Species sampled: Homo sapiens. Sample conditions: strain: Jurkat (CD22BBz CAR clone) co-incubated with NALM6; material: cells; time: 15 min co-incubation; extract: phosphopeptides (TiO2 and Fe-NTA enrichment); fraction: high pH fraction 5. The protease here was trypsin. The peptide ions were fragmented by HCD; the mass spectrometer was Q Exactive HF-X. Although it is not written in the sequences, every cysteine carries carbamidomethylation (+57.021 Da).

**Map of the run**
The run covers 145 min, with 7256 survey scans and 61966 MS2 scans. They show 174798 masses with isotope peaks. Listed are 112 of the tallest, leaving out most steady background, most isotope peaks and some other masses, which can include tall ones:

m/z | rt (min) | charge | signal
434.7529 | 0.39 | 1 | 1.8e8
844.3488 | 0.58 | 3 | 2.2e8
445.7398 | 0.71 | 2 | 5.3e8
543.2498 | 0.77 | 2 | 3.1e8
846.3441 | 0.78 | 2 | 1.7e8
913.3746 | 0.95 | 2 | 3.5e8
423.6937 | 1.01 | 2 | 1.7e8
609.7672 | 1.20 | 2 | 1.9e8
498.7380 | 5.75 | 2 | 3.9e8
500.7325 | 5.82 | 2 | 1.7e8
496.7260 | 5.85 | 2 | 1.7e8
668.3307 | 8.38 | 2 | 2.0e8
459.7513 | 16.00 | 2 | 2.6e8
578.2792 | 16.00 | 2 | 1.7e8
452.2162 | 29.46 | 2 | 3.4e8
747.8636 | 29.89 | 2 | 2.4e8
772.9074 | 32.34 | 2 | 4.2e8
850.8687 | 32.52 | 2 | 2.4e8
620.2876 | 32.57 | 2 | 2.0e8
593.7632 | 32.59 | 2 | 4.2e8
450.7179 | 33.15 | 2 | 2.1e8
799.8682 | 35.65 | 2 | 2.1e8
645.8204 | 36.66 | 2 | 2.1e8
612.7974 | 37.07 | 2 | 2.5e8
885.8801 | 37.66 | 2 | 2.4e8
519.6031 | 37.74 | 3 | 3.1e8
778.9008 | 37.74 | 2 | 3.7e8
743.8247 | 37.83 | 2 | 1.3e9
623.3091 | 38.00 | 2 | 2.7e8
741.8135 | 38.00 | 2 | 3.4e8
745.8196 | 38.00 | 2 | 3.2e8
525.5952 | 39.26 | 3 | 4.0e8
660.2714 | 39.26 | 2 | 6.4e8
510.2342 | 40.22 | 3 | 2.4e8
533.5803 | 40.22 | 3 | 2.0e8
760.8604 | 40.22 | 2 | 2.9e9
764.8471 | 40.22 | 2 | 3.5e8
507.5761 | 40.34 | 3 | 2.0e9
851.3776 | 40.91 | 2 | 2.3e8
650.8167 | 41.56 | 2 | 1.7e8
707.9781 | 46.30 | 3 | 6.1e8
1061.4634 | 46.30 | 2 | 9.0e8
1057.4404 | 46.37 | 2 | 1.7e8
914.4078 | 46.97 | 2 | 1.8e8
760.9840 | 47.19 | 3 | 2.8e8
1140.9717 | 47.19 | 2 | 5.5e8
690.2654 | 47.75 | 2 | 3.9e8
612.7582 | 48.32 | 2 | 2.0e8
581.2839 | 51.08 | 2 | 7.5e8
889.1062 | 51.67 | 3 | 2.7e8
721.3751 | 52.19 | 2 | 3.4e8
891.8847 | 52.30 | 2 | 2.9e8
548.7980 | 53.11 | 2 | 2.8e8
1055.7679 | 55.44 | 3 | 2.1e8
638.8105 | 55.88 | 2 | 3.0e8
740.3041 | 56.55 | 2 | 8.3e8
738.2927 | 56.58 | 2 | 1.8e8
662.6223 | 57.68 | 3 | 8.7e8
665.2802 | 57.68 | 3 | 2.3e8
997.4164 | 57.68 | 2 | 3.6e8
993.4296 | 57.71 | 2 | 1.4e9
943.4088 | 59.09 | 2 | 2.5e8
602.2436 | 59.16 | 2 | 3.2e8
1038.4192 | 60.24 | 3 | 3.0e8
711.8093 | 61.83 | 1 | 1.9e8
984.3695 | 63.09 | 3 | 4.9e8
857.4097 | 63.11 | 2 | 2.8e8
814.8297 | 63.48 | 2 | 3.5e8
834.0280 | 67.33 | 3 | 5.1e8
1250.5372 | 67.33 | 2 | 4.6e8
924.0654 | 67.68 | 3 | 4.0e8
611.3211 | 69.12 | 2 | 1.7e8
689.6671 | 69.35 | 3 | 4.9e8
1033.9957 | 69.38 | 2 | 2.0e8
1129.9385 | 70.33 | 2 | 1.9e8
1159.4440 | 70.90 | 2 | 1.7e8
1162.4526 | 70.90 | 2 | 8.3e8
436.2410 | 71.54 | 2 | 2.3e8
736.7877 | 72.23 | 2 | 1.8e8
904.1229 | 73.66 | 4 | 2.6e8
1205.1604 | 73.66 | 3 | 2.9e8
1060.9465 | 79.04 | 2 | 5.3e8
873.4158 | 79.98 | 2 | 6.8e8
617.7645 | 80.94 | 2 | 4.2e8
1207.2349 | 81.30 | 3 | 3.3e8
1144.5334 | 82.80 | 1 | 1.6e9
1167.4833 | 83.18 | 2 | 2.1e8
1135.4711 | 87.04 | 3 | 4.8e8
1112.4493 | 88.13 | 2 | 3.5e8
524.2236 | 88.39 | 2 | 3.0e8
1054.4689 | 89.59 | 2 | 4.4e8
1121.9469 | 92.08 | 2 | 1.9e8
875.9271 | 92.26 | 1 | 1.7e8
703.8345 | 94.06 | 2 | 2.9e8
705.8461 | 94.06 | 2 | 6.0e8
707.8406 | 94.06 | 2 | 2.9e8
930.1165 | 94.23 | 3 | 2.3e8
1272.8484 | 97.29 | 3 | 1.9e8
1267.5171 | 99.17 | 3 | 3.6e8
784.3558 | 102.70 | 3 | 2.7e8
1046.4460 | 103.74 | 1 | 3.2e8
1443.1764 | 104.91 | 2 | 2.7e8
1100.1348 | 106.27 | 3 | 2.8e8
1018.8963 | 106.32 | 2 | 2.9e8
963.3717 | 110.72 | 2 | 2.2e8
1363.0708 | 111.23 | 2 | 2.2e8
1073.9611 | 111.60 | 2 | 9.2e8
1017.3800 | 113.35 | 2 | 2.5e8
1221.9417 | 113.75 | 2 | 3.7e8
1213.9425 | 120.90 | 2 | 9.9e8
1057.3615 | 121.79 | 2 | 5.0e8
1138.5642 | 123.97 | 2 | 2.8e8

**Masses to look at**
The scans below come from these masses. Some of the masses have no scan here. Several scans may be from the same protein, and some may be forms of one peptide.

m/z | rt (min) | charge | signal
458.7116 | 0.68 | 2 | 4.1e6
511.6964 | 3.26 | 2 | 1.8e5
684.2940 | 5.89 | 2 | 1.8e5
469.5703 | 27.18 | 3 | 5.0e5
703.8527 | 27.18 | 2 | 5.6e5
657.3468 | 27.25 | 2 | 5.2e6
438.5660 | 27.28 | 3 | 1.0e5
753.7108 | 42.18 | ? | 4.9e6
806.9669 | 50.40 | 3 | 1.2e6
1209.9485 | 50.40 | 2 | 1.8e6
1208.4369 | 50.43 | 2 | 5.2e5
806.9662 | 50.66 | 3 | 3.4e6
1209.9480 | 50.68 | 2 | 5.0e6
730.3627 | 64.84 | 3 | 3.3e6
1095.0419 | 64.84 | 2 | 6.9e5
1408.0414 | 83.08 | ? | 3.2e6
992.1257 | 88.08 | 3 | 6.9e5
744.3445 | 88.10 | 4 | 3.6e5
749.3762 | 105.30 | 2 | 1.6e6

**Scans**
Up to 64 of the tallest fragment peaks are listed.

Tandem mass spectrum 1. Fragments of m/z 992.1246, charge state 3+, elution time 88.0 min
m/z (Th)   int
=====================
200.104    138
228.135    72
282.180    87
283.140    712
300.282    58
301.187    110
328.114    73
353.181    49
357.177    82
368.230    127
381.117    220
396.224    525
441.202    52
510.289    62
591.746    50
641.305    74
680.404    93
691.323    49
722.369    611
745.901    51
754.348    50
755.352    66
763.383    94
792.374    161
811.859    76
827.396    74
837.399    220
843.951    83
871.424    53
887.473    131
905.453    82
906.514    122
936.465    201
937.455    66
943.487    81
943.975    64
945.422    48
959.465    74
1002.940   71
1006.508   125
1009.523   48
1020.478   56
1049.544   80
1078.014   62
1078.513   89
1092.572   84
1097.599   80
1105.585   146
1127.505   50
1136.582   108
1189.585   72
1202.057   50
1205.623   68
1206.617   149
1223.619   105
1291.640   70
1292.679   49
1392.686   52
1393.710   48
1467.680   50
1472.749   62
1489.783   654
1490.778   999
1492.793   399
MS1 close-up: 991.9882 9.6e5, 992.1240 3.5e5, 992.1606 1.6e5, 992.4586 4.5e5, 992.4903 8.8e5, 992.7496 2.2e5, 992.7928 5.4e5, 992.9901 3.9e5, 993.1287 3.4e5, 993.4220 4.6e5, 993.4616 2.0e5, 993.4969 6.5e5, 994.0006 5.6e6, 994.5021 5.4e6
Fragment annotation: 282.180 = y_2, 510.289 = y_4, 722.369 = y_6, 837.399 = y_7, 936.465 = y_8, 1049.544 = y_9, 1136.582 = y_10, 1223.619 = y_11, 1467.680 = y_13, 228.135 = b_2, 357.177 = b_3, 641.305 = b_5, 755.352 = b_6, 887.473 = b_7, 1097.599 = b_9, 1392.686 = b_11, 754.348 = b_12^2, 811.859 = b_13^2, 353.181 = y_6-NH3^2, 1205.623 = y_11-H2O, 827.396 = b_14-H3PO4^2, 1078.014 = b_19-H3PO4^2, 959.465 = prec-H3PO4^3, 328.114 = int DPD, 441.202 = int PDDI, 1078.513 = b_19-H3PO4^2 iso1
Proposed peptide: LNEFHNK[Label:2H(4)]PINT[Phospho]DDESSLVDPDDIMK[Label:2H(4)], 0.99

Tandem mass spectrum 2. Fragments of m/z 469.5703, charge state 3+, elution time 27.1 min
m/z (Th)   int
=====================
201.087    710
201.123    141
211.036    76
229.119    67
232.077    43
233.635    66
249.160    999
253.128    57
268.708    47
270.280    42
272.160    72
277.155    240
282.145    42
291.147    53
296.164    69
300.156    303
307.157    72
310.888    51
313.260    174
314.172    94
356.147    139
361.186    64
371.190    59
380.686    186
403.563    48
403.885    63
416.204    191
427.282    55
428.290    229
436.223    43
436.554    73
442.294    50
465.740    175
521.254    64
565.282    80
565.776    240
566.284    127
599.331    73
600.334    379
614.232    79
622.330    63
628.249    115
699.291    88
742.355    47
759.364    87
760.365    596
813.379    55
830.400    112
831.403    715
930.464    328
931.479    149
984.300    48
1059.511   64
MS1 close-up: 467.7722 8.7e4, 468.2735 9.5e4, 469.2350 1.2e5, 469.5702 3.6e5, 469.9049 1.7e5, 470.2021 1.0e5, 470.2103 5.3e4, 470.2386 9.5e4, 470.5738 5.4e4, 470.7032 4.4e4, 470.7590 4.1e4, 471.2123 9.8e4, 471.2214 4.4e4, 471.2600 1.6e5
Fragment annotation: 313.260 = y_2, 428.290 = y_3, 272.160 = y_4^2, 600.334 = y_5, 760.365 = y_6, 380.686 = y_6^2, 831.403 = y_7, 416.204 = y_7^2, 930.464 = y_8, 465.740 = y_8^2, 1059.511 = y_9, 565.776 = y_10^2, 277.155 = b_2, 742.355 = y_6-H2O, 521.254 = y_9-H2O^2, 249.160 = a_2, 201.087 = int AE, 201.123 = int EV-CO, 229.119 = int EV, 232.077 = int AC, 282.145 = int AEV-H2O, 300.156 = int AEV, 314.172 = int LAE, 371.190 = int AEVA
Proposed peptide: YLAEVACGDDR[Label:13C(6)]K[Label:2H(4)], 0.99

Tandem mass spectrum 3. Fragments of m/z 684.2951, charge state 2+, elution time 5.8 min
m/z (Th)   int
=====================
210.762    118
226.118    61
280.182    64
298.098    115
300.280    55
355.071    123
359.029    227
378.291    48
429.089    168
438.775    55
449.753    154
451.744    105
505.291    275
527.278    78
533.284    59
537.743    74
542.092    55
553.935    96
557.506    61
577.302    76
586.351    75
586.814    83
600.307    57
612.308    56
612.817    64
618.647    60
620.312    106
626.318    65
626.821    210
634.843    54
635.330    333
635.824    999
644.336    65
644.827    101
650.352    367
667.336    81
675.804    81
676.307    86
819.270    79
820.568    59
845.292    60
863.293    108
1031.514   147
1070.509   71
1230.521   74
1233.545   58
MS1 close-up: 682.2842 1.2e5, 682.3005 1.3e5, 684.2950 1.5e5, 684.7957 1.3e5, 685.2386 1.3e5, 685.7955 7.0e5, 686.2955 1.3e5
Fragment annotation: 280.182 = y_2, 505.291 = y_4, 1070.509 = y_9, 1230.521 = y_10, 298.098 = b_2, 863.293 = b_7, 845.292 = b_7-H2O
Proposed peptide: HCDDSFTPQEK[Label:2H(4)], 0.65

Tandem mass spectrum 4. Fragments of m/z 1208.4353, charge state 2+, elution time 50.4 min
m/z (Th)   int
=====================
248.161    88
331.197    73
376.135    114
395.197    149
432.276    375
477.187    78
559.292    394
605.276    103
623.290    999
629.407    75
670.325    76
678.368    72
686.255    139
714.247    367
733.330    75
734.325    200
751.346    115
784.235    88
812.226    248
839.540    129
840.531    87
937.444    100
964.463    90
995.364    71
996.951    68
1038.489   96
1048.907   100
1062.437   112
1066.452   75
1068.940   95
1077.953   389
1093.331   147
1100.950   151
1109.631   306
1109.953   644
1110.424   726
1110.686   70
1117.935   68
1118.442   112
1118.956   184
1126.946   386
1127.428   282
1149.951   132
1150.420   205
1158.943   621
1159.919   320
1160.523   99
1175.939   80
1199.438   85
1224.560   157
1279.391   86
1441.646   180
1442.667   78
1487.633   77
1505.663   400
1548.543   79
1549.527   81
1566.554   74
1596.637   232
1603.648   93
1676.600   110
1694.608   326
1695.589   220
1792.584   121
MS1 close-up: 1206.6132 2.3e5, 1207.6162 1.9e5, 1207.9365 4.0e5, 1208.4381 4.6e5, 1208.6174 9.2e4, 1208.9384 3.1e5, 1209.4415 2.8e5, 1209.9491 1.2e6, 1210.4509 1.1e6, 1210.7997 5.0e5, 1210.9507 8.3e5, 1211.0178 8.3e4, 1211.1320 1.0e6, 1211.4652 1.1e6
Fragment annotation: 248.161 = y_2, 395.197 = y_3, 623.290 = y_5, 751.346 = y_6, 937.444 = y_8, 1038.489 = y_9, 1224.560 = y_11, 1603.648 = y_14, 812.226 = b_7, 1792.584 = b_16, 331.197 = y_3-CH4SO, 559.292 = y_5-CH4SO, 605.276 = y_5-H2O, 733.330 = y_6-H2O, 734.325 = y_6-NH3, 1505.663 = y_14-H3PO4, 1048.907 = y_19-H3PO4^2, 714.247 = b_7-H3PO4, 1093.331 = b_10-H3PO4, 1279.391 = b_12-H3PO4, 1566.554 = b_15-H3PO4, 1694.608 = b_16-H3PO4, 784.235 = a_7, 1158.943 = prec-H3PO4^2, 1175.939 = prec-CH4SO^2, 1199.438 = prec-NH3^2, 376.135 = int PMM[Oxidation], 477.187 = int PMM[Oxidation]T
Proposed peptide: YGGDS[Phospho]DHPS[Phospho]DGETSVQPMM[Oxidation]TK with an M+1 precursor, 0.90

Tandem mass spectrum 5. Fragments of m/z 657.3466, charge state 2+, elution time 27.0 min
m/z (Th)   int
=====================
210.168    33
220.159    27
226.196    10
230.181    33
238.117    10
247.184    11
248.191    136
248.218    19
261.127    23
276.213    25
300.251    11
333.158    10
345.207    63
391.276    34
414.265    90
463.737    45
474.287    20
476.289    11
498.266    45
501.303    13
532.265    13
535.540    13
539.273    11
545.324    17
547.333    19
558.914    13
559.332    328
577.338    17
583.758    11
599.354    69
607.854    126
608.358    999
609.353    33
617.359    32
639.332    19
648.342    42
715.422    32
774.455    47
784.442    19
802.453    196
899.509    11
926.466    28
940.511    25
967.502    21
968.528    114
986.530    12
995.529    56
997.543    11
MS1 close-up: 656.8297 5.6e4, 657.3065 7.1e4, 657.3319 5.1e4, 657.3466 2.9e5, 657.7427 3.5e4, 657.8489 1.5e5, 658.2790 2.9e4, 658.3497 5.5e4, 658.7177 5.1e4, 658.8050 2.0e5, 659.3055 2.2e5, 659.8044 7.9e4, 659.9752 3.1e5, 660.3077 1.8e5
Fragment annotation: 248.191 = y_2, 276.213 = b_2, 547.333 = b_5, 715.422 = b_7, 802.453 = b_8, 899.509 = b_9, 230.181 = y_2-H2O, 414.265 = y_4-H3PO4, 501.303 = y_5-H3PO4, 940.511 = y_10-H3PO4, 784.442 = b_8-H2O, 968.528 = b_10-H3PO4, 248.218 = a_2, 774.455 = a_8, 608.358 = prec-H3PO4^2, 648.342 = prec-H2O^2
Proposed peptide: R[Label:13C(6)]LPSSPASPS[Phospho]PK[Label:2H(4)], 0.99

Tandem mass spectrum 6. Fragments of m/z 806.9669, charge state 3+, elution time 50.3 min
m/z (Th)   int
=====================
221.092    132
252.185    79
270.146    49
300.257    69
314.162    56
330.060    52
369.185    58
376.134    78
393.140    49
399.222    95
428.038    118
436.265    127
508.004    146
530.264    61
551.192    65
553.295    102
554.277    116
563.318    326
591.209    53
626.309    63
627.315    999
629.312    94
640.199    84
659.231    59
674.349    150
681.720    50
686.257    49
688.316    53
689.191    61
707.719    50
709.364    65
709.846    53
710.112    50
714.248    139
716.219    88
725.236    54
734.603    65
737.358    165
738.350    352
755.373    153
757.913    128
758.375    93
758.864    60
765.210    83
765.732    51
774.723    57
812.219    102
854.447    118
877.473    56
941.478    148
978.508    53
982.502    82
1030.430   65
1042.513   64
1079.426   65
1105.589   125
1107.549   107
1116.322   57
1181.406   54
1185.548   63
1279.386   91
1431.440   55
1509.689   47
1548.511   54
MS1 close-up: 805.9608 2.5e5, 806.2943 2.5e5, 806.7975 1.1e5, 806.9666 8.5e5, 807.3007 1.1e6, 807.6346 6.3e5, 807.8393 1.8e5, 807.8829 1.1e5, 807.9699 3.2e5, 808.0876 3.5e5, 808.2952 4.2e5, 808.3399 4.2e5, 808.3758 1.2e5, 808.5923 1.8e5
Fragment annotation: 252.185 = y_2, 399.222 = y_3, 530.264 = y_4, 627.315 = y_5, 314.162 = y_5^2, 755.373 = y_6, 854.447 = y_7, 941.478 = y_8, 1042.513 = y_9, 221.092 = b_2, 393.140 = b_4, 812.219 = b_7, 689.191 = b_12^2, 563.318 = y_5-CH4SO, 737.358 = y_6-H2O, 738.350 = y_6-NH3, 369.185 = y_6-H2O^2, 877.473 = y_8-CH4SO, 1509.689 = y_14-H3PO4, 1079.426 = y_20-H3PO4^2, 714.248 = b_7-H3PO4, 1279.386 = b_12-H3PO4, 640.199 = b_12-H3PO4^2, 376.134 = int PMM[Oxidation]
Proposed peptide: YGGDS[Phospho]DHPS[Phospho]DGETSVQPMM[Oxidation]TK[Label:2H(4)], 0.85 / YGGDS[Phospho]DHPS[Phospho]DGETSVQPM[Oxidation]MTK[Label:2H(4)], 0.15
Same sequence; the site is what is uncertain.

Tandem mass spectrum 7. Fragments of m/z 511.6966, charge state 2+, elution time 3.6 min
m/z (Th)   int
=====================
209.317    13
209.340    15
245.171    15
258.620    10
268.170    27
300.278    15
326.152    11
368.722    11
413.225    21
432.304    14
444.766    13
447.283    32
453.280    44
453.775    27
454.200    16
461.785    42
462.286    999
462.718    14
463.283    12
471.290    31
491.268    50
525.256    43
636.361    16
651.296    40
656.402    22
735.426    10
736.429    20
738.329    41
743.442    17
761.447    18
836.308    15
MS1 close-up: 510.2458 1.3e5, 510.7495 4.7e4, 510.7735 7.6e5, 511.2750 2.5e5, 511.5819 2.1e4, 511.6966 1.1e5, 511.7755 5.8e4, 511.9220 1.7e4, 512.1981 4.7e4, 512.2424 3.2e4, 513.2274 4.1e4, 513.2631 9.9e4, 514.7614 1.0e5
Fragment annotation: 268.170 = y_2, 525.256 = y_4, 836.308 = y_7, 651.296 = y_6-H3PO4, 326.152 = y_6-H3PO4^2, 738.329 = y_7-H3PO4
Proposed peptide: WSGS[Phospho]PCSR[Label:13C(6)], 0.70

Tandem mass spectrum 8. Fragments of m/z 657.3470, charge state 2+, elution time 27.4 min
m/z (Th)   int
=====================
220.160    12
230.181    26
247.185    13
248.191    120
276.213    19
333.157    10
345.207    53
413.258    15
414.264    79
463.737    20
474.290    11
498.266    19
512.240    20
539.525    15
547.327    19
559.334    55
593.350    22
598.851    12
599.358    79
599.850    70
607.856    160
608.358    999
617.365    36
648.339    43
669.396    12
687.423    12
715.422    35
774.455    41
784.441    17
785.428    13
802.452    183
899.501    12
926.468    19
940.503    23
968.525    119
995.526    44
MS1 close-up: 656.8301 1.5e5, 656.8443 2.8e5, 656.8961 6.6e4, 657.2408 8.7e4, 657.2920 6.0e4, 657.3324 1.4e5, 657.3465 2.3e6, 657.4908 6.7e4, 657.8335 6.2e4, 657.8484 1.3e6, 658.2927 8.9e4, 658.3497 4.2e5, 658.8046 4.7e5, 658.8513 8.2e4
The same precursor as scan 5 and at about the same time. The peaks in common include that scan's b_2, b_5, b_7, b_8, b_9 and y_2.
Fragment annotation: 248.191 = y_2, 512.240 = y_4, 276.213 = b_2, 547.327 = b_5, 715.422 = b_7, 802.452 = b_8, 899.501 = b_9, 230.181 = y_2-H2O, 414.264 = y_4-H3PO4, 669.396 = y_7-H3PO4, 940.503 = y_10-H3PO4, 784.441 = b_8-H2O, 785.428 = b_8-NH3, 968.525 = b_10-H3PO4, 687.423 = a_7, 774.455 = a_8, 608.358 = prec-H3PO4^2, 648.339 = prec-H2O^2
Proposed peptide: R[Label:13C(6)]LPSSPASPS[Phospho]PK[Label:2H(4)], 0.99

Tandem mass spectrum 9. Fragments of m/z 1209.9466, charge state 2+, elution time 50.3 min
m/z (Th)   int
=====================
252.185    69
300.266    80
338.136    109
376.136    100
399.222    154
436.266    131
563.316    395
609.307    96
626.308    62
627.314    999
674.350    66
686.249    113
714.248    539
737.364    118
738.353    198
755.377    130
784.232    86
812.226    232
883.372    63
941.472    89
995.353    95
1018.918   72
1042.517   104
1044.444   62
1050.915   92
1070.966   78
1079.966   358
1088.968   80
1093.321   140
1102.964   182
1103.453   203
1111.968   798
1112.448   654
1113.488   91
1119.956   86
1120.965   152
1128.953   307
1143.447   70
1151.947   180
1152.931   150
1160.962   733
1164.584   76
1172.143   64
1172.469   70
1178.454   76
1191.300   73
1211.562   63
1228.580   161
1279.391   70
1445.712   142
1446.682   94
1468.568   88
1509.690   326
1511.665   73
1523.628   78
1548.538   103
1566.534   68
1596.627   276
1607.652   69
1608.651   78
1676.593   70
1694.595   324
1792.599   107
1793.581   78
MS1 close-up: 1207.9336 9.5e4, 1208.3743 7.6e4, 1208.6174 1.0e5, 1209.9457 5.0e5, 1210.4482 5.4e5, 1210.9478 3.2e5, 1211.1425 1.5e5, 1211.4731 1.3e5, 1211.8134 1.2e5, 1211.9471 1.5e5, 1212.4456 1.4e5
The same neutral mass as scan 6, in a different charge state and at about the same time. Shared peaks include that scan's b_7, y_2, y_3, y_5, y_6, y_8 and y_9.
Fragment annotation: 252.185 = y_2, 399.222 = y_3, 627.314 = y_5, 755.377 = y_6, 941.472 = y_8, 1042.517 = y_9, 1228.580 = y_11, 1607.652 = y_14, 812.226 = b_7, 1191.300 = b_10, 1792.599 = b_16, 563.316 = y_5-CH4SO, 609.307 = y_5-H2O, 737.364 = y_6-H2O, 738.353 = y_6-NH3, 1164.584 = y_11-CH4SO, 1211.562 = y_11-NH3, 1509.690 = y_14-H3PO4, 1050.915 = y_19-H3PO4^2, 714.248 = b_7-H3PO4, 1093.321 = b_10-H3PO4, 1279.391 = b_12-H3PO4, 1566.534 = b_15-H3PO4, 1694.595 = b_16-H3PO4, 784.232 = a_7, 1160.962 = prec-H3PO4^2, 376.136 = int PMM[Oxidation], 1608.651 = y_14 iso1
Proposed peptide: YGGDS[Phospho]DHPS[Phospho]DGETSVQPMM[Oxidation]TK[Label:2H(4)], 0.90

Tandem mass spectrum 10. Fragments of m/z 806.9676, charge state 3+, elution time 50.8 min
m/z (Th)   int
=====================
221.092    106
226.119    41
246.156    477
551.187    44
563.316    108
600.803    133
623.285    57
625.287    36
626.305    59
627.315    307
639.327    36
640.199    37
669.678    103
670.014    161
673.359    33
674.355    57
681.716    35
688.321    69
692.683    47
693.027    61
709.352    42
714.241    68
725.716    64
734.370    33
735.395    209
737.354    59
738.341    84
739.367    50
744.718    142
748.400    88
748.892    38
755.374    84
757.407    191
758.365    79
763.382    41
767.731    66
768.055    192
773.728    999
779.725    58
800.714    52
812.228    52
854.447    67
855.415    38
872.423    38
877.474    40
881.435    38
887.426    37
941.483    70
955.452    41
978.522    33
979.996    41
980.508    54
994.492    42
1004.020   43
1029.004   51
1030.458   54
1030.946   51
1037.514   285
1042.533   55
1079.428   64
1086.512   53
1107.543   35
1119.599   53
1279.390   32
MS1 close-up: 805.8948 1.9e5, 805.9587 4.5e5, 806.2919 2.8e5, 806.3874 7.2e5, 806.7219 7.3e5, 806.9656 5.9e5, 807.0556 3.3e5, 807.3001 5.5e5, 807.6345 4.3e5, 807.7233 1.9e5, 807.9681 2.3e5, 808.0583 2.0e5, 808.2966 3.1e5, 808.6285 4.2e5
Fragment annotation: 627.315 = y_5, 755.374 = y_6, 854.447 = y_7, 941.483 = y_8, 1042.533 = y_9, 221.092 = b_2, 812.228 = b_7, 563.316 = y_5-CH4SO, 737.354 = y_6-H2O, 738.341 = y_6-NH3, 877.474 = y_8-CH4SO, 978.522 = y_9-CH4SO, 1079.428 = y_20-H3PO4^2, 714.241 = b_7-H3PO4, 1279.390 = b_12-H3PO4, 640.199 = b_12-H3PO4^2
Proposed peptide: YGGDS[Phospho]DHPS[Phospho]DGETSVQPM[Oxidation]MTK[Label:2H(4)], 0.45 / YGGDS[Phospho]DHPS[Phospho]DGETSVQPMM[Oxidation]TK[Label:2H(4)], 0.40
Same sequence; the site is what is uncertain.

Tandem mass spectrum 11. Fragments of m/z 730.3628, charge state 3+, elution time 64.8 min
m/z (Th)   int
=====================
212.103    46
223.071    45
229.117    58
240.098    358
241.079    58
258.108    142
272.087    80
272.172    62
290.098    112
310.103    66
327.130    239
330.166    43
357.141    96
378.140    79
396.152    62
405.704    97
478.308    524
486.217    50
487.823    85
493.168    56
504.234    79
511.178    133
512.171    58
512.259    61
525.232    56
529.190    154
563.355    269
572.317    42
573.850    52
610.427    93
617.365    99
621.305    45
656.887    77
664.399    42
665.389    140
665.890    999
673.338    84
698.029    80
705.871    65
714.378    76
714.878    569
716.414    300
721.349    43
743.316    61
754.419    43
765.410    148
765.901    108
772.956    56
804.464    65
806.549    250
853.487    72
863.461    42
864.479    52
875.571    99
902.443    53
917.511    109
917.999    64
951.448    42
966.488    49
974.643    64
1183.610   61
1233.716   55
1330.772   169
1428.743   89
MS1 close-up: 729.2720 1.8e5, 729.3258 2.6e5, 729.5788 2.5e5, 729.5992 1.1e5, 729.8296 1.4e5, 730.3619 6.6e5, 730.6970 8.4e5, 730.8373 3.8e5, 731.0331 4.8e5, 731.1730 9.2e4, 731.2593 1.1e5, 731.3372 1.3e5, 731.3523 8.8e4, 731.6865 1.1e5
Fragment annotation: 478.308 = y_4, 610.427 = y_5, 806.549 = y_7, 1428.743 = y_13, 714.878 = y_13^2, 966.488 = y_18^2, 258.108 = b_2, 875.571 = y_8-H3PO4, 974.643 = y_9-H3PO4, 487.823 = y_9-H3PO4^2, 573.850 = y_11-H3PO4^2, 1233.716 = y_12-H3PO4, 617.365 = y_12-H3PO4^2, 1330.772 = y_13-H3PO4, 665.890 = y_13-H3PO4^2, 705.871 = y_13-H2O^2, 716.414 = y_14-H3PO4^2, 772.956 = y_15-H3PO4^2, 240.098 = b_2-H2O, 241.079 = b_2-NH3, 327.130 = b_3-H2O, 529.190 = b_5-H2O, 743.316 = b_7-H2O, 229.117 = int DL, 272.087 = int SSD-H2O, 290.098 = int SSD, 330.166 = int DLT, 357.141 = int PSGD
Proposed peptide: EQSSDLTPSGDVS[Phospho]PVK[Label:2H(4)]PLSR[Label:13C(6)], 0.99

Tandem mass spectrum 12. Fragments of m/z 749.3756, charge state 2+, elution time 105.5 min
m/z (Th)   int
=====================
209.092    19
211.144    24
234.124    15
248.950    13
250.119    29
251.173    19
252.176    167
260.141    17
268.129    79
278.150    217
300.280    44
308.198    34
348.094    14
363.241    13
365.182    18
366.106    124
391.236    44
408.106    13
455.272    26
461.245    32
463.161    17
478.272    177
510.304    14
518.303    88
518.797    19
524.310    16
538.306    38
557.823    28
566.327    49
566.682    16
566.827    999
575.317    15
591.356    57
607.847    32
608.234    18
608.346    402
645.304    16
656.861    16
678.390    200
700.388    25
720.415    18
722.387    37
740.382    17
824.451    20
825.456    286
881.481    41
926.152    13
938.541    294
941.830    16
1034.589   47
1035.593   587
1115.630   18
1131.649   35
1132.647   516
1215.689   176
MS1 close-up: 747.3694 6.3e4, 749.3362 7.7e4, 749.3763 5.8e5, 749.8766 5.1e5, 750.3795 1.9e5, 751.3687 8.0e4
Fragment annotation: 252.176 = y_2, 478.272 = y_4, 591.356 = y_5, 678.390 = y_6, 825.456 = y_7, 938.541 = y_8, 1035.593 = y_9, 518.303 = y_9^2, 1132.647 = y_10, 566.827 = y_10^2, 366.106 = b_3, 463.161 = b_4, 461.245 = y_4-NH3, 1115.630 = y_10-NH3, 557.823 = y_10-H2O^2, 1215.689 = y_11-H3PO4, 608.346 = y_11-H3PO4^2, 268.129 = b_3-H3PO4, 348.094 = b_3-H2O, 365.182 = b_4-H3PO4, 575.317 = b_6-H3PO4, 722.387 = b_7-H3PO4, 700.388 = prec-H3PO4^2, 211.144 = int PL, 308.198 = int PPL
Proposed peptide: SPT[Phospho]PPLFSLPEAR[Label:13C(6)], 0.90 / S[Phospho]PTPPLFSLPEAR[Label:13C(6)], 0.05
Same sequence; the site is what is uncertain.

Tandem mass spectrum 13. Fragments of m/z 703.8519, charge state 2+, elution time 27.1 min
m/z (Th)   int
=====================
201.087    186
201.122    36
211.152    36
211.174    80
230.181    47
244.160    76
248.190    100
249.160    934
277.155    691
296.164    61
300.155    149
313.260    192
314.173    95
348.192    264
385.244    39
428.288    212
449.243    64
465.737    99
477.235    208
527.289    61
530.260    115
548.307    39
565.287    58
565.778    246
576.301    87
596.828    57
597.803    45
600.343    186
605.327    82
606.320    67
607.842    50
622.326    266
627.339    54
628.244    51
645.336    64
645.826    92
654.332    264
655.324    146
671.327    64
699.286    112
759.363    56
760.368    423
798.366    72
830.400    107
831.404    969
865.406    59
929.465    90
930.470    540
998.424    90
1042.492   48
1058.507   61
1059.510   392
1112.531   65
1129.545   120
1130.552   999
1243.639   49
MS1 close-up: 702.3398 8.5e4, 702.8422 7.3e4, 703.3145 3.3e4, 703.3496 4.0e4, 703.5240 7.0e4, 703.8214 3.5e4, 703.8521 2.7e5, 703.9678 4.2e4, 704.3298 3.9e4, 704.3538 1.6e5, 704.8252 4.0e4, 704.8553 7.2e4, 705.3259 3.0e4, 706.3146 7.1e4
Same neutral mass as scan 2, in a different charge state and at about the same time. Shared peaks include that scan's y_3, y_5, y_6, y_7, y_8, y_8^2, y_9 and y_10^2.
Fragment annotation: 313.260 = y_2, 428.288 = y_3, 600.343 = y_5, 760.368 = y_6, 831.404 = y_7, 930.470 = y_8, 465.737 = y_8^2, 1059.510 = y_9, 530.260 = y_9^2, 1130.552 = y_10, 565.778 = y_10^2, 1243.639 = y_11, 622.326 = y_11^2, 277.155 = b_2, 348.192 = b_3, 477.235 = b_4, 576.301 = b_5, 1042.492 = y_9-NH3, 1112.531 = y_10-H2O, 249.160 = a_2, 449.243 = a_4, 548.307 = a_5, 201.087 = int AE, 300.155 = int AEV, 314.173 = int LAE
Proposed peptide: YLAEVACGDDR[Label:13C(6)]K[Label:2H(4)], 0.99

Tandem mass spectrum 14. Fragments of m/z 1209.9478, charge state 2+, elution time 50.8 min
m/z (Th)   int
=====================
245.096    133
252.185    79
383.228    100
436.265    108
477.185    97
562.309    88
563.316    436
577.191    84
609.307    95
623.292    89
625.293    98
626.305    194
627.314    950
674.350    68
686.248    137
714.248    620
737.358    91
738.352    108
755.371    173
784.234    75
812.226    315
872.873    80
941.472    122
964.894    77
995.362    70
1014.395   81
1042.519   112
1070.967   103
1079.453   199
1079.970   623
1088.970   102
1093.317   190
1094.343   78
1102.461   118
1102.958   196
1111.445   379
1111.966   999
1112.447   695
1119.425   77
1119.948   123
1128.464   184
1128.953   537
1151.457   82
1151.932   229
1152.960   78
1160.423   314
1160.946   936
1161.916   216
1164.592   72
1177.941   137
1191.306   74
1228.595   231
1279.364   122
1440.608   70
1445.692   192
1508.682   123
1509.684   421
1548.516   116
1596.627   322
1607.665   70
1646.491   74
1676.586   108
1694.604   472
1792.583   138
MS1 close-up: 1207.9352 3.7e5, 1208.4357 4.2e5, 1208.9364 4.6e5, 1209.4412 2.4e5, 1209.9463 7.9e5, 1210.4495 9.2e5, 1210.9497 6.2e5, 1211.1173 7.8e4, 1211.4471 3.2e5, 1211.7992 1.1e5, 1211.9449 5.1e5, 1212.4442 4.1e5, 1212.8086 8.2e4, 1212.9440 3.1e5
The same neutral mass as scan 6, at another charge and at about the same time. A modification may sit on another residue here, which would move the fragments between the two sites. The peaks in common include scan 6's b_7, y_2, y_5, y_6, y_8 and y_9.
Fragment annotation: 252.185 = y_2, 383.228 = y_3, 627.314 = y_5, 755.371 = y_6, 941.472 = y_8, 1042.519 = y_9, 1228.595 = y_11, 1607.665 = y_14, 872.873 = y_15^2, 812.226 = b_7, 1191.306 = b_10, 1792.583 = b_16, 563.316 = y_5-CH4SO, 609.307 = y_5-H2O, 737.358 = y_6-H2O, 738.352 = y_6-NH3, 1164.592 = y_11-CH4SO, 1509.684 = y_14-H3PO4, 964.894 = y_17-H3PO4^2, 1119.425 = y_20-H2O^2, 577.191 = b_6-H3PO4, 714.248 = b_7-H3PO4, 1093.317 = b_10-H3PO4, 1646.491 = b_15-H2O, 1694.604 = b_16-H3PO4, 784.234 = a_7, 1160.946 = prec-H3PO4^2, 1177.941 = prec-CH4SO^2, 245.096 = int PM[Oxidation], 477.185 = int PM[Oxidation]MT
Proposed peptide: YGGDS[Phospho]DHPS[Phospho]DGETSVQPM[Oxidation]MTK[Label:2H(4)], 0.95

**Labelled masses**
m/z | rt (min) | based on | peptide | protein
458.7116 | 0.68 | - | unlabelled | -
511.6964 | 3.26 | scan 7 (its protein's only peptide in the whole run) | WSGS[Phospho]PCSR[Label:13C(6)] (uncertain) | FOXO4, if the peptide is right (rests on one peptide)
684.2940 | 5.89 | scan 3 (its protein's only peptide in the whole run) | HCDDSFTPQEK[Label:2H(4)] (uncertain) | CPOX, if the peptide is right (rests on one peptide)
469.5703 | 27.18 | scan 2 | YLAEVACGDDR[Label:13C(6)]K[Label:2H(4)] | YWHAQ
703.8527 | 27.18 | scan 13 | YLAEVACGDDR[Label:13C(6)]K[Label:2H(4)] | YWHAQ
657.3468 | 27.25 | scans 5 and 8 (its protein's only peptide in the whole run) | R[Label:13C(6)]LPSSPASPS[Phospho]PK[Label:2H(4)] | EPB41L1 (rests on one peptide)
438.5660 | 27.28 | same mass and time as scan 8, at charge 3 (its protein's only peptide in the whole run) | R[Label:13C(6)]LPSSPASPS[Phospho]PK[Label:2H(4)] | EPB41L1 (rests on one peptide)
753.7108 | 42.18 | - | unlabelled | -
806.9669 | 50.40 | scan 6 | YGGDS[Phospho]DHPS[Phospho]DGETSVQPMM[Oxidation]TK[Label:2H(4)] (site uncertain) | DGCR8
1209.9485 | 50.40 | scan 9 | YGGDS[Phospho]DHPS[Phospho]DGETSVQPMM[Oxidation]TK[Label:2H(4)] | DGCR8
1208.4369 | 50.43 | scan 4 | YGGDS[Phospho]DHPS[Phospho]DGETSVQPMM[Oxidation]TK with an M+1 precursor | DGCR8
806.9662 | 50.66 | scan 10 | YGGDS[Phospho]DHPS[Phospho]DGETSVQPM[Oxidation]MTK[Label:2H(4)] (site uncertain) | DGCR8
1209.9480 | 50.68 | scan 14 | YGGDS[Phospho]DHPS[Phospho]DGETSVQPM[Oxidation]MTK[Label:2H(4)] | DGCR8
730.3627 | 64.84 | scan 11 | EQSSDLTPSGDVS[Phospho]PVK[Label:2H(4)]PLSR[Label:13C(6)] | DGCR8
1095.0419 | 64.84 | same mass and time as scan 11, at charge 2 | EQSSDLTPSGDVS[Phospho]PVK[Label:2H(4)]PLSR[Label:13C(6)] | DGCR8
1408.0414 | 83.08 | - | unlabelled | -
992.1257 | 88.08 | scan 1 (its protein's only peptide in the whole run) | LNEFHNK[Label:2H(4)]PINT[Phospho]DDESSLVDPDDIMK[Label:2H(4)] | CSPP1 (rests on one peptide)
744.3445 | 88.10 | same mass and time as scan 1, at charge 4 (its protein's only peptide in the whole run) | LNEFHNK[Label:2H(4)]PINT[Phospho]DDESSLVDPDDIMK[Label:2H(4)] | CSPP1 (rests on one peptide)
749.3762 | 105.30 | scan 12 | SPT[Phospho]PPLFSLPEAR[Label:13C(6)] (site uncertain) | THOC1

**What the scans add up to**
- Scans 4, 6, 9, 10, 11 and 14: 2 peptides of Microprocessor complex subunit DGCR8 (DGCR8, Q8WYQ5). These scans cover residues 267-287 and 365-384 of its 773 residues.